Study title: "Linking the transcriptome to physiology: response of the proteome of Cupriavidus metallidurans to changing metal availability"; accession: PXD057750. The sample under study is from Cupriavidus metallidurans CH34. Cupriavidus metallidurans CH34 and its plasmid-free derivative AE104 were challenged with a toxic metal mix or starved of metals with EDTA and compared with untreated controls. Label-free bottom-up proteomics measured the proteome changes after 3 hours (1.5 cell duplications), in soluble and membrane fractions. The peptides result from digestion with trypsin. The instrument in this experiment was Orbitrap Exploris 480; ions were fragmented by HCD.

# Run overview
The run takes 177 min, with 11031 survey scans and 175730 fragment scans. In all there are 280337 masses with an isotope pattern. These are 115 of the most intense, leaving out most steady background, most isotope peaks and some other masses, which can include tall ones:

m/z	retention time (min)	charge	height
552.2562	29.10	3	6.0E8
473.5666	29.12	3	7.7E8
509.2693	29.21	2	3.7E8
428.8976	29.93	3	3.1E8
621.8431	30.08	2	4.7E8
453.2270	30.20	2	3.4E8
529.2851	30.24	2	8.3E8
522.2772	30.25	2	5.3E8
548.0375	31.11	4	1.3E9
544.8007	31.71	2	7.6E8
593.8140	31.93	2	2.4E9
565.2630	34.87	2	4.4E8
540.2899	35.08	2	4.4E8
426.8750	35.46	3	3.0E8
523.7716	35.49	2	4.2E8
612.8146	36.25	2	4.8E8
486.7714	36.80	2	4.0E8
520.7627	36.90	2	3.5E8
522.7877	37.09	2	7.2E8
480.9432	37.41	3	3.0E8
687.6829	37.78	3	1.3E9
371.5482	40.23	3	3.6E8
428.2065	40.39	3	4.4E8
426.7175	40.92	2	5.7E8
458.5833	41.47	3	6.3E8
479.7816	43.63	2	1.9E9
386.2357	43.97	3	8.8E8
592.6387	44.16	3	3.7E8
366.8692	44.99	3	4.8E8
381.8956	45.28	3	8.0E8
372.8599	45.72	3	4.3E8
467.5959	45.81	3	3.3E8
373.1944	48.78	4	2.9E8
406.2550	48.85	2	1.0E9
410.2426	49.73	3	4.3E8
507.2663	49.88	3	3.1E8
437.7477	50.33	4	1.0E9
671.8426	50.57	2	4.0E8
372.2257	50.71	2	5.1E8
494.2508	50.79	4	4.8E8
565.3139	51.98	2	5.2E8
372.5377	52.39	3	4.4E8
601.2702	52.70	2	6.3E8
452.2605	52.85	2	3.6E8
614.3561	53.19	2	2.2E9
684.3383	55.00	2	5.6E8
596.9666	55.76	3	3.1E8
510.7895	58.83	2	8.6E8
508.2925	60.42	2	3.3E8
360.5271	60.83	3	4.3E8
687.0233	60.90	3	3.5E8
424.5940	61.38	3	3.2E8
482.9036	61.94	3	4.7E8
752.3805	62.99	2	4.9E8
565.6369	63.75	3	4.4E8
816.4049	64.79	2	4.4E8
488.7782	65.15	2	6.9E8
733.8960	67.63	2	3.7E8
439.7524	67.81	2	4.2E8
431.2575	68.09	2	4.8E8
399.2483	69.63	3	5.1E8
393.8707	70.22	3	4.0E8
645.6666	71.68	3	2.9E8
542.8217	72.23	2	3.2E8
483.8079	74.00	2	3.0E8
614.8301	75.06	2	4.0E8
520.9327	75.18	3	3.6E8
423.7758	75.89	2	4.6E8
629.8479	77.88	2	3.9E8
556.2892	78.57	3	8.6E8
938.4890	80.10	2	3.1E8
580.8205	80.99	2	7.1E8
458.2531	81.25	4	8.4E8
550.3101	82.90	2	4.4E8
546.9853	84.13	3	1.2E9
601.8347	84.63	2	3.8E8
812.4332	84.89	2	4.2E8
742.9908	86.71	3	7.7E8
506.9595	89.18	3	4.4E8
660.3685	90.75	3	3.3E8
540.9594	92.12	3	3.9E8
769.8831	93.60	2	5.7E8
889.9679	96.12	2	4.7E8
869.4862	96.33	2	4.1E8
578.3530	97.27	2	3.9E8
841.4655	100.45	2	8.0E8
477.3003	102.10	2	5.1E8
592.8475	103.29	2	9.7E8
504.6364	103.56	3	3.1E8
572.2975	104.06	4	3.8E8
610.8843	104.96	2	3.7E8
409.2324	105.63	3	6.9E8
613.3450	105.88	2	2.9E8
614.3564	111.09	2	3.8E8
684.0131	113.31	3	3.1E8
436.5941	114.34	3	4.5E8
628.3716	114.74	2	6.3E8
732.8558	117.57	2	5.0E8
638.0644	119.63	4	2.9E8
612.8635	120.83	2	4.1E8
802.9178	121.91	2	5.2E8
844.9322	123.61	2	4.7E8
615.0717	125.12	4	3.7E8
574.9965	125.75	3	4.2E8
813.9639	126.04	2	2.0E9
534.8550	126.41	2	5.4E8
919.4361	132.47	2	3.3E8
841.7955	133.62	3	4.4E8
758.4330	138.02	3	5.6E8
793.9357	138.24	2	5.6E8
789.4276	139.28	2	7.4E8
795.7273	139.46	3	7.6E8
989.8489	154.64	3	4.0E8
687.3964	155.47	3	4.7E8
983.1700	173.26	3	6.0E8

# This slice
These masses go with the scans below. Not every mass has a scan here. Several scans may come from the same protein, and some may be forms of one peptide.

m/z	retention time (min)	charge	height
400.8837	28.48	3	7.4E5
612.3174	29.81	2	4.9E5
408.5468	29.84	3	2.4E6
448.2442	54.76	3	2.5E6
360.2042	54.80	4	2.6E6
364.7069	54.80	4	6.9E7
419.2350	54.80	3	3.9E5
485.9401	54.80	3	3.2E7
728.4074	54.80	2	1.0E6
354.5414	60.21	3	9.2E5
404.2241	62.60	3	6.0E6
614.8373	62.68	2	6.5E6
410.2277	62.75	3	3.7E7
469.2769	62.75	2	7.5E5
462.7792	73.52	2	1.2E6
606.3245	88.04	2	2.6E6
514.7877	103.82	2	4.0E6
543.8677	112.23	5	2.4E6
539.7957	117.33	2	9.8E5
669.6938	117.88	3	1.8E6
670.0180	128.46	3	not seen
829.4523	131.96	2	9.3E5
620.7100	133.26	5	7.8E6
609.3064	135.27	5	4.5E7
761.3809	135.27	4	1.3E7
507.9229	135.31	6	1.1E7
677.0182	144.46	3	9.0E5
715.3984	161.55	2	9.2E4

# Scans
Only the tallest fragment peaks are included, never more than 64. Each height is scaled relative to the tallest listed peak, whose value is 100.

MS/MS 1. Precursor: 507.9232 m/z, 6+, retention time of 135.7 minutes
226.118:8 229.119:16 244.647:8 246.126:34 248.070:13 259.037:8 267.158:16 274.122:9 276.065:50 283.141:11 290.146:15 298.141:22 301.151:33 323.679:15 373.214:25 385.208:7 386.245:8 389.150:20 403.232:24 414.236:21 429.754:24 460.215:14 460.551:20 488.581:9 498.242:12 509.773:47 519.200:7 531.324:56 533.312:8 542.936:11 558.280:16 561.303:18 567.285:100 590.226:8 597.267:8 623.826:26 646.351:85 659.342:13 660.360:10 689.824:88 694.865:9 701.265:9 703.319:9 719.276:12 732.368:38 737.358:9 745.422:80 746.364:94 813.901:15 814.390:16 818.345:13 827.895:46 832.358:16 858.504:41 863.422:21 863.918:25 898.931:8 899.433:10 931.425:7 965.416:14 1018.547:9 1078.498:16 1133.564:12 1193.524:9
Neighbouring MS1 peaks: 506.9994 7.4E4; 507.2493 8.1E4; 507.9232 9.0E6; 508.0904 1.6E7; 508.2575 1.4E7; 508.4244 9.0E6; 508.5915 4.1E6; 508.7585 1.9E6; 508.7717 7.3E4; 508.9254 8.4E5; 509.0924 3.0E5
First choice: GKDIFVEAHHEDLYAAIDC(cam)LVDKLDR - 0.99
From: Ribosome hibernation promoting factor (rpoX, Q1LRN8)
Explained peaks: y2 at 290.146, y3 at 403.232, y4 at 531.324, y5 at 646.351, y5^2+ at 323.679, y6 at 745.422, y6^2+ at 373.214, y7 at 858.504, y7^2+ at 429.754, y8 at 1018.547, y8^2+ at 509.773, y9 at 1133.564, y9^2+ at 567.285, y10^2+ at 623.826, y11^2+ at 659.342, y12^2+ at 694.865, b3 at 301.151, b4 at 414.236, b5 at 561.303, b12^2+ at 689.824, b12^3+ at 460.215, b13^2+ at 746.364, b14^2+ at 827.895, b15^2+ at 863.422, b16^2+ at 898.931, y9-H2O^2+ at 558.280, b3-H2O at 283.141, b13-H2O^2+ at 737.358, int(DI) at 229.119, int(C(cam)L-CO) at 246.126, int(DC(cam)-CO) at 248.070, int(C(cam)L) at 274.122, int(DC(cam)) at 276.065, int(IDC(cam)) at 389.150, b12^3+ isotope at 460.551, b15^2+ isotope at 863.918, b16^2+ isotope at 899.433

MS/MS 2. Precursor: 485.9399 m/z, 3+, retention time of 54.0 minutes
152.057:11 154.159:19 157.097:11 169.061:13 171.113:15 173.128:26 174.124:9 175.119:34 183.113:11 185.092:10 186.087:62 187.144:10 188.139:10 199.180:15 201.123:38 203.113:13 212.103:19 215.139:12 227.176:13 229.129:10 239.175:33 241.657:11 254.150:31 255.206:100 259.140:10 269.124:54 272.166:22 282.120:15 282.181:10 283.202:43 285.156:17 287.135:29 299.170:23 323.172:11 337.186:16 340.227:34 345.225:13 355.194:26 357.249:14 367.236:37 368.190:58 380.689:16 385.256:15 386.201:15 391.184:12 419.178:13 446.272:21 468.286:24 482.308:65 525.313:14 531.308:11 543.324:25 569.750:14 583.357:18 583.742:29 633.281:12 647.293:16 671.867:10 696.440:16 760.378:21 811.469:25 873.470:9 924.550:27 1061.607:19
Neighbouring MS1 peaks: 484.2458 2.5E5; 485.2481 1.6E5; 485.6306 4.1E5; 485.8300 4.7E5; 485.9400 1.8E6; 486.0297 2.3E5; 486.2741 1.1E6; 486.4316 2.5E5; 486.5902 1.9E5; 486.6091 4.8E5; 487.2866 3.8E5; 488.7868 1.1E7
First choice: ISGHHLDITPPLR - 0.99
From: Ribosome hibernation promoting factor (rpoX, Q1LRN8)
Explained peaks: y1 at 175.119, y3 at 385.256, y4 at 482.308, y4^2+ at 241.657, y5 at 583.357, y6 at 696.440, y7 at 811.469, y8 at 924.550, y9 at 1061.607, y9^2+ at 531.308, y12^2+ at 671.867, b2 at 201.123, b6^2+ at 323.172, b7 at 760.378, b7^2+ at 380.689, b8 at 873.470, b2-H2O at 183.113, a2 at 173.128, int(SGH) at 282.120, int(SGHH) at 419.178

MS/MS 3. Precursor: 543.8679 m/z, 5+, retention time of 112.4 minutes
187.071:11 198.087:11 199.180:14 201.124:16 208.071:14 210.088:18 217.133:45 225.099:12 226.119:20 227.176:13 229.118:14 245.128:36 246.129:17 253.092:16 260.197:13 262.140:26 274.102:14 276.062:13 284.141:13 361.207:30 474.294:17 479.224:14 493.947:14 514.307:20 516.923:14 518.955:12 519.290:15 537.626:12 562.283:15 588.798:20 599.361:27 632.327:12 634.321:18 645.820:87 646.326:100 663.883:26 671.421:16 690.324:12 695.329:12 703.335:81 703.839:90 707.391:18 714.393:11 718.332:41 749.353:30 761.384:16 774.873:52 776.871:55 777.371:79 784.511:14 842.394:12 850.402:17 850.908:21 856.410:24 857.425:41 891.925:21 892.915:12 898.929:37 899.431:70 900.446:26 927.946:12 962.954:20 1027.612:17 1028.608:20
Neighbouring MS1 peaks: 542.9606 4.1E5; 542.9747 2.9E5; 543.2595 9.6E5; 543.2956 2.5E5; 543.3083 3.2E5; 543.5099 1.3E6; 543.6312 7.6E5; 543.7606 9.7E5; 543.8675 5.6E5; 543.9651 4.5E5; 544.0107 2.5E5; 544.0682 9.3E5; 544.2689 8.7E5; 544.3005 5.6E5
First choice: GK(cam)DIFVEAHHEDLYAAIDC(cam)LVDK - 0.30
From: Ribosome hibernation promoting factor (rpoX, Q1LRN8), if the peptide is right
Explained peaks: y2 at 262.140, y3 at 361.207, y4 at 474.294, y5 at 634.321, y6 at 749.353, b12^2+ at 718.332, b12^3+ at 479.224, b13^2+ at 774.873, b13^3+ at 516.923, b14^2+ at 856.410, b15^2+ at 891.925, b2-NH3 at 226.119, b8-NH3 at 900.446

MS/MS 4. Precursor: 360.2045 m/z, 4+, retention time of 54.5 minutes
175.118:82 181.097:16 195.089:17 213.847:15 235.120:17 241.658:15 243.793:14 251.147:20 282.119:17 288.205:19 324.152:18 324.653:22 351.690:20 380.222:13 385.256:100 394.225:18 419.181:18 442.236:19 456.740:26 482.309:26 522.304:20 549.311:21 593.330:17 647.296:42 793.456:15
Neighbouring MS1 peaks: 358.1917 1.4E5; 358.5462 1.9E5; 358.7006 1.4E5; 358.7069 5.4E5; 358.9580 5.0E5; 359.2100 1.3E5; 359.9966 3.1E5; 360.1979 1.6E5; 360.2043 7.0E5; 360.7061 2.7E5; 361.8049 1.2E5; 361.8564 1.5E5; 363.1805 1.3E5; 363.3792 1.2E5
Against scan 2, this peptide measures about 18.01 Da lighter. Shared peaks include scan 2's y1, y3, y4 and y4^2+. Shifted by that mass, divided by the ion's charge: that scan's y7 to 793.456, y9^2+ to 522.304.
First choice: ISGHHLDIT(-h2o)PPLR - 0.50; or ISGHHLD(-h2o)ITPPLR - 0.35
From: Ribosome hibernation promoting factor (rpoX, Q1LRN8)
Explained peaks for the leading candidate: y1 at 175.118, y2 at 288.205, y3 at 385.256, y4 at 482.309, y4^2+ at 241.658, y7 at 793.456, y9^2+ at 522.304, y10^3+ at 394.225, int(T(-h2o)P) at 181.097, int(GH) at 195.089, int(SGH) at 282.119, int(SGHH) at 419.181

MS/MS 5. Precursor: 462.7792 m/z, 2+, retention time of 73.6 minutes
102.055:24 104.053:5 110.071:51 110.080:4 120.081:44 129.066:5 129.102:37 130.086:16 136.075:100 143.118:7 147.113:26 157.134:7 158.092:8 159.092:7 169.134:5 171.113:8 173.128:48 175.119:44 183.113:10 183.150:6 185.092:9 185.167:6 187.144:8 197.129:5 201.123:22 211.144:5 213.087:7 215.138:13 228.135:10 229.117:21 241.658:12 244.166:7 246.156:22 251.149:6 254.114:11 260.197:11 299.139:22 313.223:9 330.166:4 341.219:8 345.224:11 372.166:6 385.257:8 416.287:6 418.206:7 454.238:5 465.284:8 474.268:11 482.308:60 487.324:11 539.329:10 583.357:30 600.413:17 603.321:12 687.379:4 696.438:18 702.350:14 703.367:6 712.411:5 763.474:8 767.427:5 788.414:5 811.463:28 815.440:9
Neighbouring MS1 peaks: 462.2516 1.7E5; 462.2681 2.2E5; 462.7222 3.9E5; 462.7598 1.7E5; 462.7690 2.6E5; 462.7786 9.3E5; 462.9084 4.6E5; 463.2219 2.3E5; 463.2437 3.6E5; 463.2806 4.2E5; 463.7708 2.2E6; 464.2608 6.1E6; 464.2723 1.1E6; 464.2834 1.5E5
Against scan 2, the neutral mass is about 531.25 Da lighter. Recurring here: that scan's y1, y3, y4, y4^2+, y5, y6 and y7. Moved by the same mass: scan 2's b7 to 229.117 (b2 here).
First choice: LDITPPLR - 0.99
From: Ribosome hibernation promoting factor (rpoX, Q1LRN8)
Explained peaks: y1 at 175.119, y3 at 385.257, y4 at 482.308, y4^2+ at 241.658, y5 at 583.357, y6 at 696.438, y7 at 811.463, b2 at 229.117, y1-NH3 at 158.092, y4-NH3 at 465.284, a2 at 201.123, int(DIT) at 330.166

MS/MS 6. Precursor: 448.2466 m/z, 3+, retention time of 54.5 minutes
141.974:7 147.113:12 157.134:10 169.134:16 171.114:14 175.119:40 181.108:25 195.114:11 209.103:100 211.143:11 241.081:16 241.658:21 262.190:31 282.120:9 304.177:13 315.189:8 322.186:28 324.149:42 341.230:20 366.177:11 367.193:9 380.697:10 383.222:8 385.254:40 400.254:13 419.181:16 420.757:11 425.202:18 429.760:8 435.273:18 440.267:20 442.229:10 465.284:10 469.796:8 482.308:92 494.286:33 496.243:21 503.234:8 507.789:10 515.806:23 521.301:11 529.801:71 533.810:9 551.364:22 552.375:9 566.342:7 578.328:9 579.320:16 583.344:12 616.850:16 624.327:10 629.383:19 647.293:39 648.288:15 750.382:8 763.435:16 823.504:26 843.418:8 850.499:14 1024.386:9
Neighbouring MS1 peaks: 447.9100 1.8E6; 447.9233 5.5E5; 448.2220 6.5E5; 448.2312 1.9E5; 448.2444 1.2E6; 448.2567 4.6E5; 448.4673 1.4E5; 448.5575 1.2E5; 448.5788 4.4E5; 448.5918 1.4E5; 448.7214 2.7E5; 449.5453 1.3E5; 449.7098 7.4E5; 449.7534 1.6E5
Against scan 2, the neutral mass is about 113.08 Da lighter. Shared peaks include scan 2's y1, y3, y4 and y4^2+. Moved by the same mass, divided by the ion's charge: scan 2's b7 to 647.293 (b6 here), b7^2+ to 324.149 (b6^2+ here).
First choice: SGHHLDITPPLR - 0.99
From: Ribosome hibernation promoting factor (rpoX, Q1LRN8)
Explained peaks: y1 at 175.119, y3 at 385.254, y4 at 482.308, y4^2+ at 241.658, b3 at 282.120, b4 at 419.181, b6 at 647.293, b6^2+ at 324.149, b7^2+ at 380.697, y4-NH3 at 465.284, b8-H2O at 843.418, int(HLD) at 366.177, int(HHLD) at 503.234

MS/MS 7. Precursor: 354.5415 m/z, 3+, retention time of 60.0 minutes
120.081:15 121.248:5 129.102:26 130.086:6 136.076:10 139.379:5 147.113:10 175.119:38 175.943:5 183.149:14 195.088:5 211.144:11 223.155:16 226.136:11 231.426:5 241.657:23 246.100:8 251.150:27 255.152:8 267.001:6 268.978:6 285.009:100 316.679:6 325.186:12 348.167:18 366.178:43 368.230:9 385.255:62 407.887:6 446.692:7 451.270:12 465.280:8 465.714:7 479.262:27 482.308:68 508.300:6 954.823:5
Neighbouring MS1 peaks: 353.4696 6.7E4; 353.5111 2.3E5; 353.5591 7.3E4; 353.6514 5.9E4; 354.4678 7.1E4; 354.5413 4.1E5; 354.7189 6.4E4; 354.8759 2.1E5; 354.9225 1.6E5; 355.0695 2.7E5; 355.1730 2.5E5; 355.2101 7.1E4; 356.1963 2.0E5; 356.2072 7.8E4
Relative to scan 5, this peptide measures about 137.06 Da heavier. The peaks in common include that scan's y1, y3, y4 and y4^2+. Shifted by that mass: that scan's b2 to 366.178 (b3 here).
First choice: HLDITPPLR - 0.99
From: Ribosome hibernation promoting factor (rpoX, Q1LRN8)
Explained peaks: y1 at 175.119, y3 at 385.255, y4 at 482.308, y4^2+ at 241.657, b2 at 251.150, b3 at 366.178, b4 at 479.262, y3-NH3 at 368.230, y4-NH3 at 465.280, b3-H2O at 348.167, a2 at 223.155, int(PL-CO) at 183.149, int(PL) at 211.144

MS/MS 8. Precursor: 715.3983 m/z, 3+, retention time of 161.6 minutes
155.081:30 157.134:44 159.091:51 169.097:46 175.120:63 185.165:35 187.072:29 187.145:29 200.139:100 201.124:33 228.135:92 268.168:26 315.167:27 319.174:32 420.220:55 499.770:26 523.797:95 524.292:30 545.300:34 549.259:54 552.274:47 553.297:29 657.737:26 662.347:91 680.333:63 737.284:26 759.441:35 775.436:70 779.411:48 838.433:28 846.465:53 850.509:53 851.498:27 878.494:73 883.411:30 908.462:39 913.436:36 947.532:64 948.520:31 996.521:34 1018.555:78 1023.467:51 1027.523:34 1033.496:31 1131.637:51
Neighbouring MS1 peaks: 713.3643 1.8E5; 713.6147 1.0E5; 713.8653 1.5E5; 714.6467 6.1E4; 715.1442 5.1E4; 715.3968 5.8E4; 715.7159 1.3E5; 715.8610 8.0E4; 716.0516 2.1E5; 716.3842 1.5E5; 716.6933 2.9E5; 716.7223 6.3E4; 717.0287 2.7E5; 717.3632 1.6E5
First choice: no peptide assigned

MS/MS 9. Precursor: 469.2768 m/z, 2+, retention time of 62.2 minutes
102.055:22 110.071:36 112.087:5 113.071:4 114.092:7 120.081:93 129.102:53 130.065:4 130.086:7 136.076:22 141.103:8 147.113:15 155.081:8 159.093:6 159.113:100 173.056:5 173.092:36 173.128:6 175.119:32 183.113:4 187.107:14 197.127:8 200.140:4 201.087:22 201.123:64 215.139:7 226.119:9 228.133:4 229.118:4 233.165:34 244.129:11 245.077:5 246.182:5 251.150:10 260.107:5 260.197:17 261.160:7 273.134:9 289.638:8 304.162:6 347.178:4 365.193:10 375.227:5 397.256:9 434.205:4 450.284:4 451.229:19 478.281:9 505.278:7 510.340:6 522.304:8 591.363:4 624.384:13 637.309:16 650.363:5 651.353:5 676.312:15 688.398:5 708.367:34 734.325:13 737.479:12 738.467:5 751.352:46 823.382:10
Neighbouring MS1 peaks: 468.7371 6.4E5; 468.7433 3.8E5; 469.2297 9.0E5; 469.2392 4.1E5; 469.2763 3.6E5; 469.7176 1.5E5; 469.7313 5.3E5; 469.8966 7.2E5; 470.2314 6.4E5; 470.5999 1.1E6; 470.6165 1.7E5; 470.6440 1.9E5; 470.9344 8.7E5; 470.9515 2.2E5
First choice: AEINLHLK - 0.95
From: Ribosome hibernation promoting factor (rpoX, Q1LRN8)
Explained peaks: y1 at 147.113, y2 at 260.197, y3 at 397.256, y4 at 510.340, y5 at 624.384, b2 at 201.087, y1-H2O at 129.102, y1-NH3 at 130.086, a2 at 173.092, imm. E at 102.055, imm. H at 110.071

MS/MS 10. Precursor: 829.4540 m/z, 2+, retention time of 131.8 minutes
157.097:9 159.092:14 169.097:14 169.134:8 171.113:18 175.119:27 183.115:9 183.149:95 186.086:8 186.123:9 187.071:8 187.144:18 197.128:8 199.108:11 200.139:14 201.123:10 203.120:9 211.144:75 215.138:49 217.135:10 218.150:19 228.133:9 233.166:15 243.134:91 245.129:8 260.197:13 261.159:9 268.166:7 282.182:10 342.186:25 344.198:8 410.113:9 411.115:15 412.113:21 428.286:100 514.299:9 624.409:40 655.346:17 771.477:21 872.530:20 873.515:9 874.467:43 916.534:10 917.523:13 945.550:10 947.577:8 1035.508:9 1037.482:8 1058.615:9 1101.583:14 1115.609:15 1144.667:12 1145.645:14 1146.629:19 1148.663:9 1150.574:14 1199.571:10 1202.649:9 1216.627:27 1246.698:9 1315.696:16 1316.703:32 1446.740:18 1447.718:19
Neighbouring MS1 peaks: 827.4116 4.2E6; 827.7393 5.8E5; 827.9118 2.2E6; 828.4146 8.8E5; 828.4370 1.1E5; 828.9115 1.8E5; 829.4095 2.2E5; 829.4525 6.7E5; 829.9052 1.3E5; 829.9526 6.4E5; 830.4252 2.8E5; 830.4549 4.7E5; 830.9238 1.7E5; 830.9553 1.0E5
First choice: IEVGGSGWTFPVPLAK - 0.99
From: DUF2950 domain-containing protein (Rmet_3947, Q1LGB1)
Explained peaks: y2 at 218.150, y4 at 428.286, y6 at 624.409, y7 at 771.477, y8 at 872.530, y9 at 1058.615, y10 at 1115.609, y11 at 1202.649, y13 at 1316.703, b2 at 243.134, y2-H2O at 200.139, y2-NH3 at 201.123, a2 at 215.138, int(PLA) at 282.182, int(FPV) at 344.198, imm. W at 159.092

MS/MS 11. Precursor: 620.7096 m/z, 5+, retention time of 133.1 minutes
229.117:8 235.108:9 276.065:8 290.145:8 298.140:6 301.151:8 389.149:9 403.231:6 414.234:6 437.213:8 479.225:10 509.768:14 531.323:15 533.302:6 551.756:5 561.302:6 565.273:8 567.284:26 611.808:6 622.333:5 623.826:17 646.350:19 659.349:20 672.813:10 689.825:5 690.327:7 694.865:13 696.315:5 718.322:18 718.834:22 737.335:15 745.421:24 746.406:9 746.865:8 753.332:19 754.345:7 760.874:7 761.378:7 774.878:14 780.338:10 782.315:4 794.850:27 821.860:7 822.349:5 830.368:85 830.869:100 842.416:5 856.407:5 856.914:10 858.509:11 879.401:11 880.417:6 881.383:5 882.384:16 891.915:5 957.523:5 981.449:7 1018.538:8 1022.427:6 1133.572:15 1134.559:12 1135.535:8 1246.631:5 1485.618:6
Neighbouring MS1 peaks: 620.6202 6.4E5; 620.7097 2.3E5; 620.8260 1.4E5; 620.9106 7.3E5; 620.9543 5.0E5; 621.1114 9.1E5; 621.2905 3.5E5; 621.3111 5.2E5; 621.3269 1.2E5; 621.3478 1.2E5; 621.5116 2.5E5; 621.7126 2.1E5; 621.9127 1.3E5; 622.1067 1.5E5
First choice: GKDIFVEAH(cam)HEDLYAAIDC(cam)LVDKLDR - 0.30; or GKDIFVEAHH(cam)EDLYAAIDC(cam)LVDKLDR - 0.30
From: Ribosome hibernation promoting factor (rpoX, Q1LRN8), if the peptide is right
Explained peaks for the leading candidate: y2 at 290.145, y3 at 403.231, y4 at 531.323, y5 at 646.350, y6 at 745.421, y7 at 858.509, y8 at 1018.538, y8^2+ at 509.768, y9 at 1133.572, y9^2+ at 567.284, y10 at 1246.631, y10^2+ at 623.826, y11^2+ at 659.349, y12^2+ at 694.865, b3 at 301.151, b4 at 414.234, b5 at 561.302, b12^2+ at 718.322, b12^3+ at 479.225, b13^2+ at 774.878, b14^2+ at 856.407, b15^2+ at 891.915, int(IDC(cam)) at 389.149, b14^2+ isotope at 856.914

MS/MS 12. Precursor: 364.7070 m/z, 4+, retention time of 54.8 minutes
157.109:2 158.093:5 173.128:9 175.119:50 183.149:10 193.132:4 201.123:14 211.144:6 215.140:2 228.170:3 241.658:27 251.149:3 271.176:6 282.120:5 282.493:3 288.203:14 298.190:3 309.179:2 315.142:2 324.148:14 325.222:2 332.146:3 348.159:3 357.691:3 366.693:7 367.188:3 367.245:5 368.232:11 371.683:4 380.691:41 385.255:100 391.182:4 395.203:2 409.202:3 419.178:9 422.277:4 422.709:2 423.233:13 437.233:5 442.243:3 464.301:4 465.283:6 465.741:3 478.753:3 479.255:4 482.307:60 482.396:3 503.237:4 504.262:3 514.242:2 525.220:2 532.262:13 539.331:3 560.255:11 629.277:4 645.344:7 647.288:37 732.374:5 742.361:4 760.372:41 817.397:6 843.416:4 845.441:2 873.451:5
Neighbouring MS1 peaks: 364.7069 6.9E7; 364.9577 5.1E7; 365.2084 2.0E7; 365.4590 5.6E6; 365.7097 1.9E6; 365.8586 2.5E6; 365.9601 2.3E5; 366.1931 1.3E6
The same neutral mass as scan 2, at another charge. Recurring here: that scan's b2, b7, b7^2+, b8, y1, y3, y4 and y4^2+.
First choice: ISGHHLDITPPLR - 0.99
From: Ribosome hibernation promoting factor (rpoX, Q1LRN8)
Explained peaks: y1 at 175.119, y2 at 288.203, y3 at 385.255, y3^2+ at 193.132, y4 at 482.307, y4^2+ at 241.658, b2 at 201.123, b4 at 395.203, b5 at 532.262, b6 at 645.344, b7 at 760.372, b7^2+ at 380.691, b8 at 873.451, b8^2+ at 437.233, y1-H2O at 157.109, y1-NH3 at 158.093, y2-NH3 at 271.176, y3-H2O at 367.245, y3-NH3 at 368.232, y4-H2O at 464.301, y4-NH3 at 465.283, b7-H2O at 742.361, b7-H2O^2+ at 371.683, b9-H2O^2+ at 478.753, a2 at 173.128, a7 at 732.374, int(PL-CO) at 183.149, int(PL) at 211.144, int(IT) at 215.140, int(HL) at 251.149, int(SGH) at 282.120, int(GHH) at 332.146, int(SGHH) at 419.178, int(HHLD) at 503.237

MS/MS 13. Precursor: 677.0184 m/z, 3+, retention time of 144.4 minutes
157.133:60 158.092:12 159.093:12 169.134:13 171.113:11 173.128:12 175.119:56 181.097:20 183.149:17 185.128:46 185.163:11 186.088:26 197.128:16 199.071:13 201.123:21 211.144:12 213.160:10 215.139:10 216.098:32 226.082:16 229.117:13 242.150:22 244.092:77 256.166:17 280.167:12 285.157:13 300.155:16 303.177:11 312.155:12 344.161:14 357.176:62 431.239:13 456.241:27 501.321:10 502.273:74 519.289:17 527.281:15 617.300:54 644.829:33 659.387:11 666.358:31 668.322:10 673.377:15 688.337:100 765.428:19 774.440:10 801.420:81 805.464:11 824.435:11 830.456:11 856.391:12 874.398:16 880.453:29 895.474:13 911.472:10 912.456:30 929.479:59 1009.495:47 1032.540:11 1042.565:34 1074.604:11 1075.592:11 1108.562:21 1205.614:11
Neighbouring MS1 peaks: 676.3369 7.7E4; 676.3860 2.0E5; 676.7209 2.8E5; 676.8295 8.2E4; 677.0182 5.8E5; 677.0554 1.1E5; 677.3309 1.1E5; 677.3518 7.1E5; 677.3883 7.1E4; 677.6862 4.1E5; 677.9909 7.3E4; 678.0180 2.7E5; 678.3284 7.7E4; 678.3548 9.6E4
First choice: NELVAMDTLLQLADAQQR - 0.99
From: DUF2950 domain-containing protein (Rmet_3947, Q1LGB1)
Explained peaks: y1 at 175.119, y2 at 303.177, y3 at 431.239, y4 at 502.273, y5 at 617.300, y6 at 688.337, y7 at 801.420, y8 at 929.479, y9 at 1042.565, b2 at 244.092, b3 at 357.176, b4 at 456.241, b5 at 527.281, b8 at 874.398, y1-NH3 at 158.092, y8-H2O at 911.472, y8-NH3 at 912.456, b2-H2O at 226.082, b8-H2O at 856.391, a2 at 216.098, int(LA-CO) at 157.133, int(VA) at 171.113, int(LA) at 185.128, int(LV-CO) at 185.163, int(TL-H2O) at 197.128, int(LV) at 213.160, int(TL) at 215.139, int(LQ) at 242.150, int(LAD) at 300.155

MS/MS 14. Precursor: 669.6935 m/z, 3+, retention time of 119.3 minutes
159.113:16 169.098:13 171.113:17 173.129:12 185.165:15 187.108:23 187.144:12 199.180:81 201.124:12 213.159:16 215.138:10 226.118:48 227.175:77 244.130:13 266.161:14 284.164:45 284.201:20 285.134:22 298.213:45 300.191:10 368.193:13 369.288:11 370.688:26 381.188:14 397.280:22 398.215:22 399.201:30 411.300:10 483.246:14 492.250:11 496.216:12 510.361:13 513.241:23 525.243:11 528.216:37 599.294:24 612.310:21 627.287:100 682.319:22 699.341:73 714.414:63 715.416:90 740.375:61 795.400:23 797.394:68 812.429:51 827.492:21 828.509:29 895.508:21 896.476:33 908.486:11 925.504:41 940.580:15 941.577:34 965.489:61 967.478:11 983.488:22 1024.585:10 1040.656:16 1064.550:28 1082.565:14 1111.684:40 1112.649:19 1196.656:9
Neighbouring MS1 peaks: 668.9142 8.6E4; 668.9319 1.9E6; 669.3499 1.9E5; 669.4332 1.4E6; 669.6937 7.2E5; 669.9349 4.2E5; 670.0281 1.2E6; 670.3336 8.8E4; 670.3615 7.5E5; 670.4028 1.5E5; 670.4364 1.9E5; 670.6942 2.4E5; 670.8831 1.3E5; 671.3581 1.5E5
First choice: HFDQVIGVSVLLSVDNHK - 0.99
From: Ribosome hibernation promoting factor (rpoX, Q1LRN8)
Explained peaks: y3 at 398.215, y4 at 513.241, y5 at 612.310, y6 at 699.341, y7 at 812.429, y8 at 925.504, y9 at 1024.585, b2 at 285.134, b4 at 528.216, b5 at 627.287, b6 at 740.375, b6^2+ at 370.688, b7 at 797.394, b7^2+ at 399.201, b9 at 983.488, b9^2+ at 492.250, b10 at 1082.565, y2-H2O at 266.161, y3-NH3 at 381.188, y4-NH3 at 496.216, y6-NH3 at 682.319, y7-NH3 at 795.400, y8-NH3 at 908.486, b9-H2O at 965.489, b9-H2O^2+ at 483.246, b10-H2O at 1064.550, a5 at 599.294, int(VS-CO) at 159.113, int(VS-H2O) at 169.098, int(IG) at 171.113, int(LS-CO) at 173.129, int(VI-CO) at 185.165, int(VS) at 187.108, int(LS) at 201.124, int(VI) at 213.159, int(GVS-H2O) at 226.118, int(GVS) at 244.130, int(SVL) at 300.191
Probably mixed in: LIAVLLPAAQSLK/2 at m/z 668.93, with b2 at 227.175, b3 at 298.213, b4 at 397.280, b5 at 510.361, y7 at 714.414, y8 at 827.492, y9 at 940.580

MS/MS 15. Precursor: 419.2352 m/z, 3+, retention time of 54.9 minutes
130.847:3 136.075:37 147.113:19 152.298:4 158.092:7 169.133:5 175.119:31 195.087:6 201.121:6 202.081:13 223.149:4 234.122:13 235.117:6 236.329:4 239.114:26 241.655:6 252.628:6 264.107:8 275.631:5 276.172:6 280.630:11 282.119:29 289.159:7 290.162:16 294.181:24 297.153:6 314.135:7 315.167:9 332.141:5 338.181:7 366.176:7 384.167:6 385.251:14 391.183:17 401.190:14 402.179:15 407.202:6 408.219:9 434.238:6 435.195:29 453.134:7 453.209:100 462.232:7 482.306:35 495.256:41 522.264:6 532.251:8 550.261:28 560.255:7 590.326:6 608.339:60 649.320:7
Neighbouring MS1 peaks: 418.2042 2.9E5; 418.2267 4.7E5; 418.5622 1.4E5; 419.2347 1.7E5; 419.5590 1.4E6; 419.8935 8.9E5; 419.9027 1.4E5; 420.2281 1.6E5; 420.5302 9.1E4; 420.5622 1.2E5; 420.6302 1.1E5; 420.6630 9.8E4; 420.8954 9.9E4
Against scan 6, this peptide measures about 87.03 Da lighter. Recurring here: that scan's y1, y3, y4 and y4^2+. Shifted by that mass, divided by the ion's charge: scan 6's b3 to 195.087 (b2 here), b4 to 332.141 (b3 here), b6 to 560.255 (b5 here), b6^2+ to 280.630 (b5^2+ here).
First choice: GHHLDITPPLR - 0.99
From: Ribosome hibernation promoting factor (rpoX, Q1LRN8)
Explained peaks: y1 at 175.119, y3 at 385.251, y4 at 482.306, y4^2+ at 241.655, b2 at 195.087, b3 at 332.141, b5 at 560.255, b5^2+ at 280.630, y1-NH3 at 158.092, b3-H2O at 314.135

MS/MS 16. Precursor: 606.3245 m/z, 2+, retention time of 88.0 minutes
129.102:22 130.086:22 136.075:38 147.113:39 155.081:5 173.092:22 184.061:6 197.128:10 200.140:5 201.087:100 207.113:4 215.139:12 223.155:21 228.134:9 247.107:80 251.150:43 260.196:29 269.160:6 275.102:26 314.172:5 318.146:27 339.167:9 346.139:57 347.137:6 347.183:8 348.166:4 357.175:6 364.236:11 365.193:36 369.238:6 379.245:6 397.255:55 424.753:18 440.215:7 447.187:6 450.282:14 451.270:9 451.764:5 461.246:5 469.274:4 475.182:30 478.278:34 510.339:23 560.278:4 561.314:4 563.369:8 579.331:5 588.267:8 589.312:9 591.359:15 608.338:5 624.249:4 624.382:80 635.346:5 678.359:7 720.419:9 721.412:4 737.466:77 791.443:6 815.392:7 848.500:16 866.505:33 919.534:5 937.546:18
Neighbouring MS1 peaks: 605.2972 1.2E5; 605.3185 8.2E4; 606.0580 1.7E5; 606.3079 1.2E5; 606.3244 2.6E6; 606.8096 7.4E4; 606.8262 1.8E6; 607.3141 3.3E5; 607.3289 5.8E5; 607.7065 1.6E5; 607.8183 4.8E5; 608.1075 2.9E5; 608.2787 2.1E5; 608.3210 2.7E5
Compared with scan 9, this peptide measures about 274.10 Da heavier. Shared peaks include that scan's y1, y2, y3, y4 and y5. Shifted by that mass: scan 9's b2 to 475.182 (b4 here).
First choice: (pyro)-QYAEINLHLK - 0.99
From: Ribosome hibernation promoting factor (rpoX, Q1LRN8)
Explained peaks: y1 at 147.113, y2 at 260.196, y3 at 397.255, y4 at 510.339, y5 at 624.382, y6 at 737.466, y6^2+ at 369.238, y7 at 866.505, y8 at 937.546, y8^2+ at 469.274, b2 at 275.102, b3 at 346.139, b4 at 475.182, b5 at 588.267, b7 at 815.392, y1-H2O at 129.102, y1-NH3 at 130.086, y3-H2O at 379.245, y7-H2O at 848.500, y7-H2O^2+ at 424.753, y8-H2O at 919.534, a2 at 247.107, a3 at 318.146, a4 at 447.187, int(AE-CO) at 173.092, int(IN-CO) at 200.140, int(AE) at 201.087, int(LH-CO) at 223.155, int(IN) at 228.134, int(LH) at 251.150, int(AEI) at 314.172, int(EIN-H2O) at 339.167, int(EIN) at 357.175, int(LHL) at 364.236, int(NLH) at 365.193, int(INLH) at 478.278, imm. Y at 136.075

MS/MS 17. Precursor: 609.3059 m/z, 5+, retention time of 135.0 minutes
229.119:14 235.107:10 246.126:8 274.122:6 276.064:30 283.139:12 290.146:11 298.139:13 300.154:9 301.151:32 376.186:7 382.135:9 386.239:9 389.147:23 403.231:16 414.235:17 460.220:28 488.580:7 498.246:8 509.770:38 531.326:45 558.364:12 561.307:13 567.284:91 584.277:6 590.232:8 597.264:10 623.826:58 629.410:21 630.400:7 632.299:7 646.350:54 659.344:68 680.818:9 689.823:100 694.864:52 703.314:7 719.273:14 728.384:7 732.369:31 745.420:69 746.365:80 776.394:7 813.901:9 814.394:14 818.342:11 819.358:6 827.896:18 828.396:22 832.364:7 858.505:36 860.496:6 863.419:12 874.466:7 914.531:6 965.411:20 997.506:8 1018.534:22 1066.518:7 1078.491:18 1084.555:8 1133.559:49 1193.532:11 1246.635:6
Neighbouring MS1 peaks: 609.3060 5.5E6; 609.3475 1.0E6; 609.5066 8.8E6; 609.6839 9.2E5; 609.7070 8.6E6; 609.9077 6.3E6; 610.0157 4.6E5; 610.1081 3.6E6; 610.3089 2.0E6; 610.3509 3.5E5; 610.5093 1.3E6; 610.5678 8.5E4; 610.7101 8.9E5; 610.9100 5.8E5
The same neutral mass as scan 1, in a different charge state. Shared peaks include scan 1's y7, y8, y8^2+, y9, y9^2+, y10^2+, y11^2+ and y12^2+.
First choice: GKDIFVEAHHEDLYAAIDC(cam)LVDKLDR - 0.99
From: Ribosome hibernation promoting factor (rpoX, Q1LRN8)
Explained peaks: y2 at 290.146, y3 at 403.231, y4 at 531.326, y5 at 646.350, y6 at 745.420, y7 at 858.505, y8 at 1018.534, y8^2+ at 509.770, y9 at 1133.559, y9^2+ at 567.284, y10 at 1246.635, y10^2+ at 623.826, y11^2+ at 659.344, y12^2+ at 694.864, y13^2+ at 776.394, b3 at 301.151, b4 at 414.235, b5 at 561.307, b9 at 997.506, b12^2+ at 689.823, b12^3+ at 460.220, b13^2+ at 746.365, b14^2+ at 827.896, b15^2+ at 863.419, b3-H2O at 283.139, b12-H2O^2+ at 680.818, a4 at 386.239, int(DI) at 229.119, int(YA) at 235.107, int(C(cam)L-CO) at 246.126, int(C(cam)L) at 274.122, int(DC(cam)) at 276.064, int(VEA) at 300.154, int(DIF) at 376.186, int(HED) at 382.135, int(IDC(cam)) at 389.147, b14^2+ isotope at 828.396
Probably mixed in: EEIKEVLAGDIAAAVGLK/3 at m/z 609.35, with y6 at 558.364, b6 at 728.384, y10 at 914.531, b10 at 1084.555

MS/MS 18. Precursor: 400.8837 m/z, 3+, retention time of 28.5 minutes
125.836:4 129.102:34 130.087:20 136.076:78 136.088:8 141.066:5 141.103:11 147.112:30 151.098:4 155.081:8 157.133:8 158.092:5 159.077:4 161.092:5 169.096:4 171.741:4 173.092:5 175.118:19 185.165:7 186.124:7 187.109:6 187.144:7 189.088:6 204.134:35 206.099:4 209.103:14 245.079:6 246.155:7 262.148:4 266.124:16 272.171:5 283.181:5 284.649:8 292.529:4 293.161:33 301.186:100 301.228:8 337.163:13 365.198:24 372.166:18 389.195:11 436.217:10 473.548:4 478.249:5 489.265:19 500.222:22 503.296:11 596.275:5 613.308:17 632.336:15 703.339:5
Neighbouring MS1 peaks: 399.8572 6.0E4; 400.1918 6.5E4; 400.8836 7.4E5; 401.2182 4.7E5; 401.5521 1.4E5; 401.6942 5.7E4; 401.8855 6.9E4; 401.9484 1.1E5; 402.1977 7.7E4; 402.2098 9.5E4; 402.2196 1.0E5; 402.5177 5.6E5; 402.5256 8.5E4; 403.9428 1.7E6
First choice: YAHQLVSTPGK - 0.99
From: DUF2950 domain-containing protein (Rmet_3947, Q1LGB1)
Explained peaks: y1 at 147.112, y2 at 204.134, y3 at 301.186, y3^2+ at 151.098, y5 at 489.265, b3 at 372.166, b4 at 500.222, b5 at 613.308, y1-H2O at 129.102, y1-NH3 at 130.087, y2-H2O at 186.124, y2-NH3 at 187.109, int(PG) at 155.081, int(ST-CO) at 161.092, int(ST) at 189.088, int(AH) at 209.103, int(HQ) at 266.124, int(AHQ) at 337.163, imm. Y at 136.076

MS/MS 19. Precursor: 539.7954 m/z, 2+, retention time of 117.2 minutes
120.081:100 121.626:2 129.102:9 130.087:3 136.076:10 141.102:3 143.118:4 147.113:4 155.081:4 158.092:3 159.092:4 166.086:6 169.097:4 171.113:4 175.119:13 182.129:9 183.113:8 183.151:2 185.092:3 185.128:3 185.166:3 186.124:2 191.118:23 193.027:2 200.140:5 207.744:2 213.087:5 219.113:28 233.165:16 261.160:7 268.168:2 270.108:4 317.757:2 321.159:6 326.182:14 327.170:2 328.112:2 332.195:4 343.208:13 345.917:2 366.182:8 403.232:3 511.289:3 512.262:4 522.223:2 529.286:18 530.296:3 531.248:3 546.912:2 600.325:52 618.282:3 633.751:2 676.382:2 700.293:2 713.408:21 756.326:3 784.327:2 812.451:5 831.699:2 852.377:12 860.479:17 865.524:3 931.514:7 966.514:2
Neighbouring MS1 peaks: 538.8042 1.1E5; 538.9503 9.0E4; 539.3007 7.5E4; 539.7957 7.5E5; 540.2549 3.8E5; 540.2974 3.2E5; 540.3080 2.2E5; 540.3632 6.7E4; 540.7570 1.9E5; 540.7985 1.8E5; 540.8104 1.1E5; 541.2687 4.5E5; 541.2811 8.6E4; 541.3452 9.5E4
First choice: FAFIAWPAR - 0.99
From: DUF2950 domain-containing protein (Rmet_3947, Q1LGB1)
Explained peaks: y1 at 175.119, y3 at 343.208, y4 at 529.286, y5 at 600.325, y6 at 713.408, y7 at 860.479, y8 at 931.514, b2 at 219.113, b3 at 366.182, y1-NH3 at 158.092, y3-NH3 at 326.182, y4-NH3 at 512.262, a2 at 191.118, int(PA-CO) at 141.102, int(PA) at 169.097, int(IA) at 185.128, int(FI-CO) at 233.165, int(FI) at 261.160, int(AFI) at 332.195, int(AFIA) at 403.232, imm. F at 120.081, imm. W at 159.092

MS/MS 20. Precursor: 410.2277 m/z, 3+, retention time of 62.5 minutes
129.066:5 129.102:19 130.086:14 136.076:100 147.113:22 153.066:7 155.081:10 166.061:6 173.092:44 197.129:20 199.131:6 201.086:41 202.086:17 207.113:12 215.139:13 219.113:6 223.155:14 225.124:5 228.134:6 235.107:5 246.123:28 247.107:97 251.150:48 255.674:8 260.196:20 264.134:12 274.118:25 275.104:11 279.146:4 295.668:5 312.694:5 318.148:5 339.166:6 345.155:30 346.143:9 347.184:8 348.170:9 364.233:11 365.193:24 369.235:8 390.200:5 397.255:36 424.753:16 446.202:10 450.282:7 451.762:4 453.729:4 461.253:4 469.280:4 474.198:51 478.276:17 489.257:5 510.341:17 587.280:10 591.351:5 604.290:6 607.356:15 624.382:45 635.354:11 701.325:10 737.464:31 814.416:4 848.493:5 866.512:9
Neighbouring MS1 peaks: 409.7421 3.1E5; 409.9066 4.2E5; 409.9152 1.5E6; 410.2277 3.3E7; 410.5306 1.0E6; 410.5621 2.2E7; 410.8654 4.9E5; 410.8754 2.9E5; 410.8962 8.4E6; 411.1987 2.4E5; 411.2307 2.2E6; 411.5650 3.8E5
Relative to scan 16, this peptide measures about 17.03 Da heavier. Recurring here: scan 16's y2, y3, y4, y5, y6, y6^2+, y7 and y8^2+.
First choice: QYAEINLHLK - 0.99
From: Ribosome hibernation promoting factor (rpoX, Q1LRN8)
Explained peaks: y1 at 147.113, y2 at 260.196, y3 at 397.255, y3^2+ at 199.131, y4 at 510.341, y4^2+ at 255.674, y5 at 624.382, y5^2+ at 312.694, y6 at 737.464, y6^2+ at 369.235, y7 at 866.512, y8^2+ at 469.280, y1-H2O at 129.102, y1-NH3 at 130.086, y5-NH3 at 607.356, y7-H2O at 848.493, y7-H2O^2+ at 424.753, b2-H2O at 274.118, b2-NH3 at 275.104, b3-H2O at 345.155, b3-NH3 at 346.143, b4-H2O at 474.198, b5-H2O at 587.280, b6-H2O at 701.325, b7-H2O at 814.416, a2 at 264.134, int(AE-CO) at 173.092, int(AE) at 201.086, int(YA-CO) at 207.113, int(LH-CO) at 223.155, int(IN) at 228.134, int(YA) at 235.107, int(LH) at 251.150, int(LHL) at 364.233, int(NLH) at 365.193, int(INLH) at 478.276, imm. Y at 136.076

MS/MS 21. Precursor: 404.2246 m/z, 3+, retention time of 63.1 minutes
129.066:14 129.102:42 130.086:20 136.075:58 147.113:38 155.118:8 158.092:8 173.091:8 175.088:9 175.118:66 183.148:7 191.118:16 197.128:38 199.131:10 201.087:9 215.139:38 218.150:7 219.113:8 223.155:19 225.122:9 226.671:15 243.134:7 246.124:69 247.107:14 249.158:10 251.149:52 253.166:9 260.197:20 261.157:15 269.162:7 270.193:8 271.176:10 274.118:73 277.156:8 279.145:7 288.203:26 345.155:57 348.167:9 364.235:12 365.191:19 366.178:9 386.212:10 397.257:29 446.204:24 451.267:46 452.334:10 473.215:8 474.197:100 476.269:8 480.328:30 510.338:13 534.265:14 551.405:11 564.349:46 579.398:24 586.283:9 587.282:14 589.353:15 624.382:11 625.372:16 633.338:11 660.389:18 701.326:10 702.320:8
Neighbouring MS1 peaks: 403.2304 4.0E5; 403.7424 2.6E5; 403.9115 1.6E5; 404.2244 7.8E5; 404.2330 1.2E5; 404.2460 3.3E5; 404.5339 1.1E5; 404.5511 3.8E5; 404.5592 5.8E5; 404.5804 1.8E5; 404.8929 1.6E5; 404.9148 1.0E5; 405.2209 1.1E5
Relative to scan 20, the neutral mass is about 18.01 Da lighter. Shared peaks include scan 20's y1, y2, y3, y3^2+, y4 and y5.
First choice: QYAE(-h2o)INLHLK - 0.80
From: Ribosome hibernation promoting factor (rpoX, Q1LRN8), if the peptide is right
Explained peaks: y1 at 147.113, y2 at 260.197, y3 at 397.257, y3^2+ at 199.131, y4 at 510.338, y5 at 624.382, b4 at 474.197, b5 at 587.282, b6 at 701.326, y1-H2O at 129.102, y1-NH3 at 130.086, y8-H2O^2+ at 451.267, b2-H2O at 274.118, b3-H2O at 345.155, a4 at 446.204, int(LHL) at 364.235, int(NLH) at 365.191, imm. Y at 136.075

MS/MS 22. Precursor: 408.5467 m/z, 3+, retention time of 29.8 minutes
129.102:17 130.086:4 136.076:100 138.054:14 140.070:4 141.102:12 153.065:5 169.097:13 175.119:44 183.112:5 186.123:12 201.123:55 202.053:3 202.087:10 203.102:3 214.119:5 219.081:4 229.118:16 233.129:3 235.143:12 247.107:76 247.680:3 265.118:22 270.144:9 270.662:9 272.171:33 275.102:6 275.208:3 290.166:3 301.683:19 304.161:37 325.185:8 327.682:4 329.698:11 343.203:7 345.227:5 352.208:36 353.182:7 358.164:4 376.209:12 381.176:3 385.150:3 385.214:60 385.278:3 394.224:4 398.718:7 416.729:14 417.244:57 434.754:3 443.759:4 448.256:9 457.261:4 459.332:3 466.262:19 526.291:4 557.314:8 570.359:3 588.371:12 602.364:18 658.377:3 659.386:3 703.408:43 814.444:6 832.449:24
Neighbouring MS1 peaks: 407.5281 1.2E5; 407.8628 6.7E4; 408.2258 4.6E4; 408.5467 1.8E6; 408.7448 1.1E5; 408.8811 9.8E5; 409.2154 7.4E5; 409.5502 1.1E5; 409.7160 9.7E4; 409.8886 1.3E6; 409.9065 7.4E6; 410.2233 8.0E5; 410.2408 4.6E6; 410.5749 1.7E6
First choice: EYVETK(cam)LER - 0.90
From: Ribosome hibernation promoting factor (rpoX, Q1LRN8)
Explained peaks: y1 at 175.119, y2 at 304.161, y3 at 417.244, y4 at 602.364, y4^2+ at 301.683, y5 at 703.408, y5^2+ at 352.208, y6 at 832.449, y6^2+ at 416.729, y7^2+ at 466.262, y5-H2O^2+ at 343.203, y6-H2O at 814.444, y7-H2O^2+ at 457.261, b2-H2O at 275.102, a2 at 265.118, int(VE-CO) at 201.123, int(VE) at 229.118, imm. Y at 136.076

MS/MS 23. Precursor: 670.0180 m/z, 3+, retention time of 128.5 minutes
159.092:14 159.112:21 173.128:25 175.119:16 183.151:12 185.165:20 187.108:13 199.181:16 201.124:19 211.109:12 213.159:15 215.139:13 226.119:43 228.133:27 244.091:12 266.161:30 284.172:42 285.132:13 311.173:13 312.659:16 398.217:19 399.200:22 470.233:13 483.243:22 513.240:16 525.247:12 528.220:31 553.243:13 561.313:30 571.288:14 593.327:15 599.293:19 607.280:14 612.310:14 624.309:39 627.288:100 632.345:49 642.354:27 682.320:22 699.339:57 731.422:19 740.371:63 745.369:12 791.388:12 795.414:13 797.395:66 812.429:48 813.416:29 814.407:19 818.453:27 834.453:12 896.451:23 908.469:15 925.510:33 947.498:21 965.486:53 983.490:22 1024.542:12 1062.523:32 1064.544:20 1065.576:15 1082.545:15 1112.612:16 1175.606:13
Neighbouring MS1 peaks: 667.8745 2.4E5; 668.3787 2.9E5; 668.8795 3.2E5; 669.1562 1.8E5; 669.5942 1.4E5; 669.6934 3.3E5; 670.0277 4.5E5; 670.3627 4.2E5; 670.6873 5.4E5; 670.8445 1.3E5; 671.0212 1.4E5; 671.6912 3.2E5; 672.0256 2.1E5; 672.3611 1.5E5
First choice: HFDQVIGVSVLLSVDNHK selected as M+1 - 0.70
From: Ribosome hibernation promoting factor (rpoX, Q1LRN8), if the peptide is right
Explained peaks: y2 at 284.172, y3 at 398.217, y4 at 513.240, y5 at 612.310, y6 at 699.339, y7 at 812.429, y8 at 925.510, b2 at 285.132, b4 at 528.220, b5 at 627.288, b6 at 740.371, b7 at 797.395, b7^2+ at 399.200, b8 at 896.451, b9 at 983.490, b10 at 1082.545, y2-H2O at 266.161, y6-NH3 at 682.320, y8-NH3 at 908.469, y14-H2O^2+ at 731.422, b9-H2O at 965.486, b9-H2O^2+ at 483.243, b10-H2O at 1064.544, a5 at 599.293, int(VS-CO) at 159.112, int(LS-CO) at 173.128, int(VI-CO) at 185.165, int(VS) at 187.108, int(LS) at 201.124, int(VI) at 213.159, int(QV) at 228.133, int(DQ) at 244.091

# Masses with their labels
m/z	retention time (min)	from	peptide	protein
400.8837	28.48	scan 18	YAHQLVSTPGK	DUF2950 domain-containing protein (Q1LGB1)
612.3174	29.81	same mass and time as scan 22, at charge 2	EYVETK(cam)LER	rpoX
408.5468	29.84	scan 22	EYVETK(cam)LER	rpoX
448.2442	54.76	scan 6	SGHHLDITPPLR	rpoX
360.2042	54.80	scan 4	ISGHHLDIT(-h2o)PPLR (site uncertain)	rpoX
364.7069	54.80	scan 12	ISGHHLDITPPLR	rpoX
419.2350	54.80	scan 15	GHHLDITPPLR	rpoX
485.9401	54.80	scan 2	ISGHHLDITPPLR	rpoX
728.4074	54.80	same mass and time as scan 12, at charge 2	ISGHHLDITPPLR	rpoX
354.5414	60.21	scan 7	HLDITPPLR	rpoX
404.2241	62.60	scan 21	QYAE(-h2o)INLHLK (uncertain)	rpoX, if the peptide is right
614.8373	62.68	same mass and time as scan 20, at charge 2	QYAEINLHLK	rpoX
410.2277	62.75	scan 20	QYAEINLHLK	rpoX
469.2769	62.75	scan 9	AEINLHLK	rpoX
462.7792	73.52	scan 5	LDITPPLR	rpoX
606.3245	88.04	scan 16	(pyro)-QYAEINLHLK	rpoX
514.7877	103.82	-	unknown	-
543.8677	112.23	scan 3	GK(cam)DIFVEAHHEDLYAAIDC(cam)LVDK (only a guess)	rpoX, if the peptide is right
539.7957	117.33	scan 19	FAFIAWPAR	DUF2950 domain-containing protein (Q1LGB1)
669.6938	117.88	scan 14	HFDQVIGVSVLLSVDNHK	rpoX
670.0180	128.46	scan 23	HFDQVIGVSVLLSVDNHK selected as M+1 (uncertain)	rpoX, if the peptide is right
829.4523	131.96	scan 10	IEVGGSGWTFPVPLAK	DUF2950 domain-containing protein (Q1LGB1)
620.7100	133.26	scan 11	GKDIFVEAH(cam)HEDLYAAIDC(cam)LVDKLDR (only a guess)	rpoX, if the peptide is right
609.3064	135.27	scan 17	GKDIFVEAHHEDLYAAIDC(cam)LVDKLDR	rpoX
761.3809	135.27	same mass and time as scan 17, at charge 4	GKDIFVEAHHEDLYAAIDC(cam)LVDKLDR	rpoX
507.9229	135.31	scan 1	GKDIFVEAHHEDLYAAIDC(cam)LVDKLDR	rpoX
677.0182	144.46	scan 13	NELVAMDTLLQLADAQQR	DUF2950 domain-containing protein (Q1LGB1)
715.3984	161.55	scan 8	unknown	-

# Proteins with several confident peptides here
- Scans 1, 2, 4, 5, 6, 7, 9, 12, 14, 15, 16, 17, 20 and 22: 10 peptides of Ribosome hibernation promoting factor (rpoX, Q1LRN8). These scans cover residues 5-26, 30-47 and 53-88 of its 117 residues. Scans 3, 11, 21 and 23 may belong here too.
- Scans 10, 13, 18 and 19: 4 peptides of DUF2950 domain-containing protein (Rmet_3947, Q1LGB1). These scans cover residues 98-113, 137-154, 164-174 and 226-234 of its 281 residues.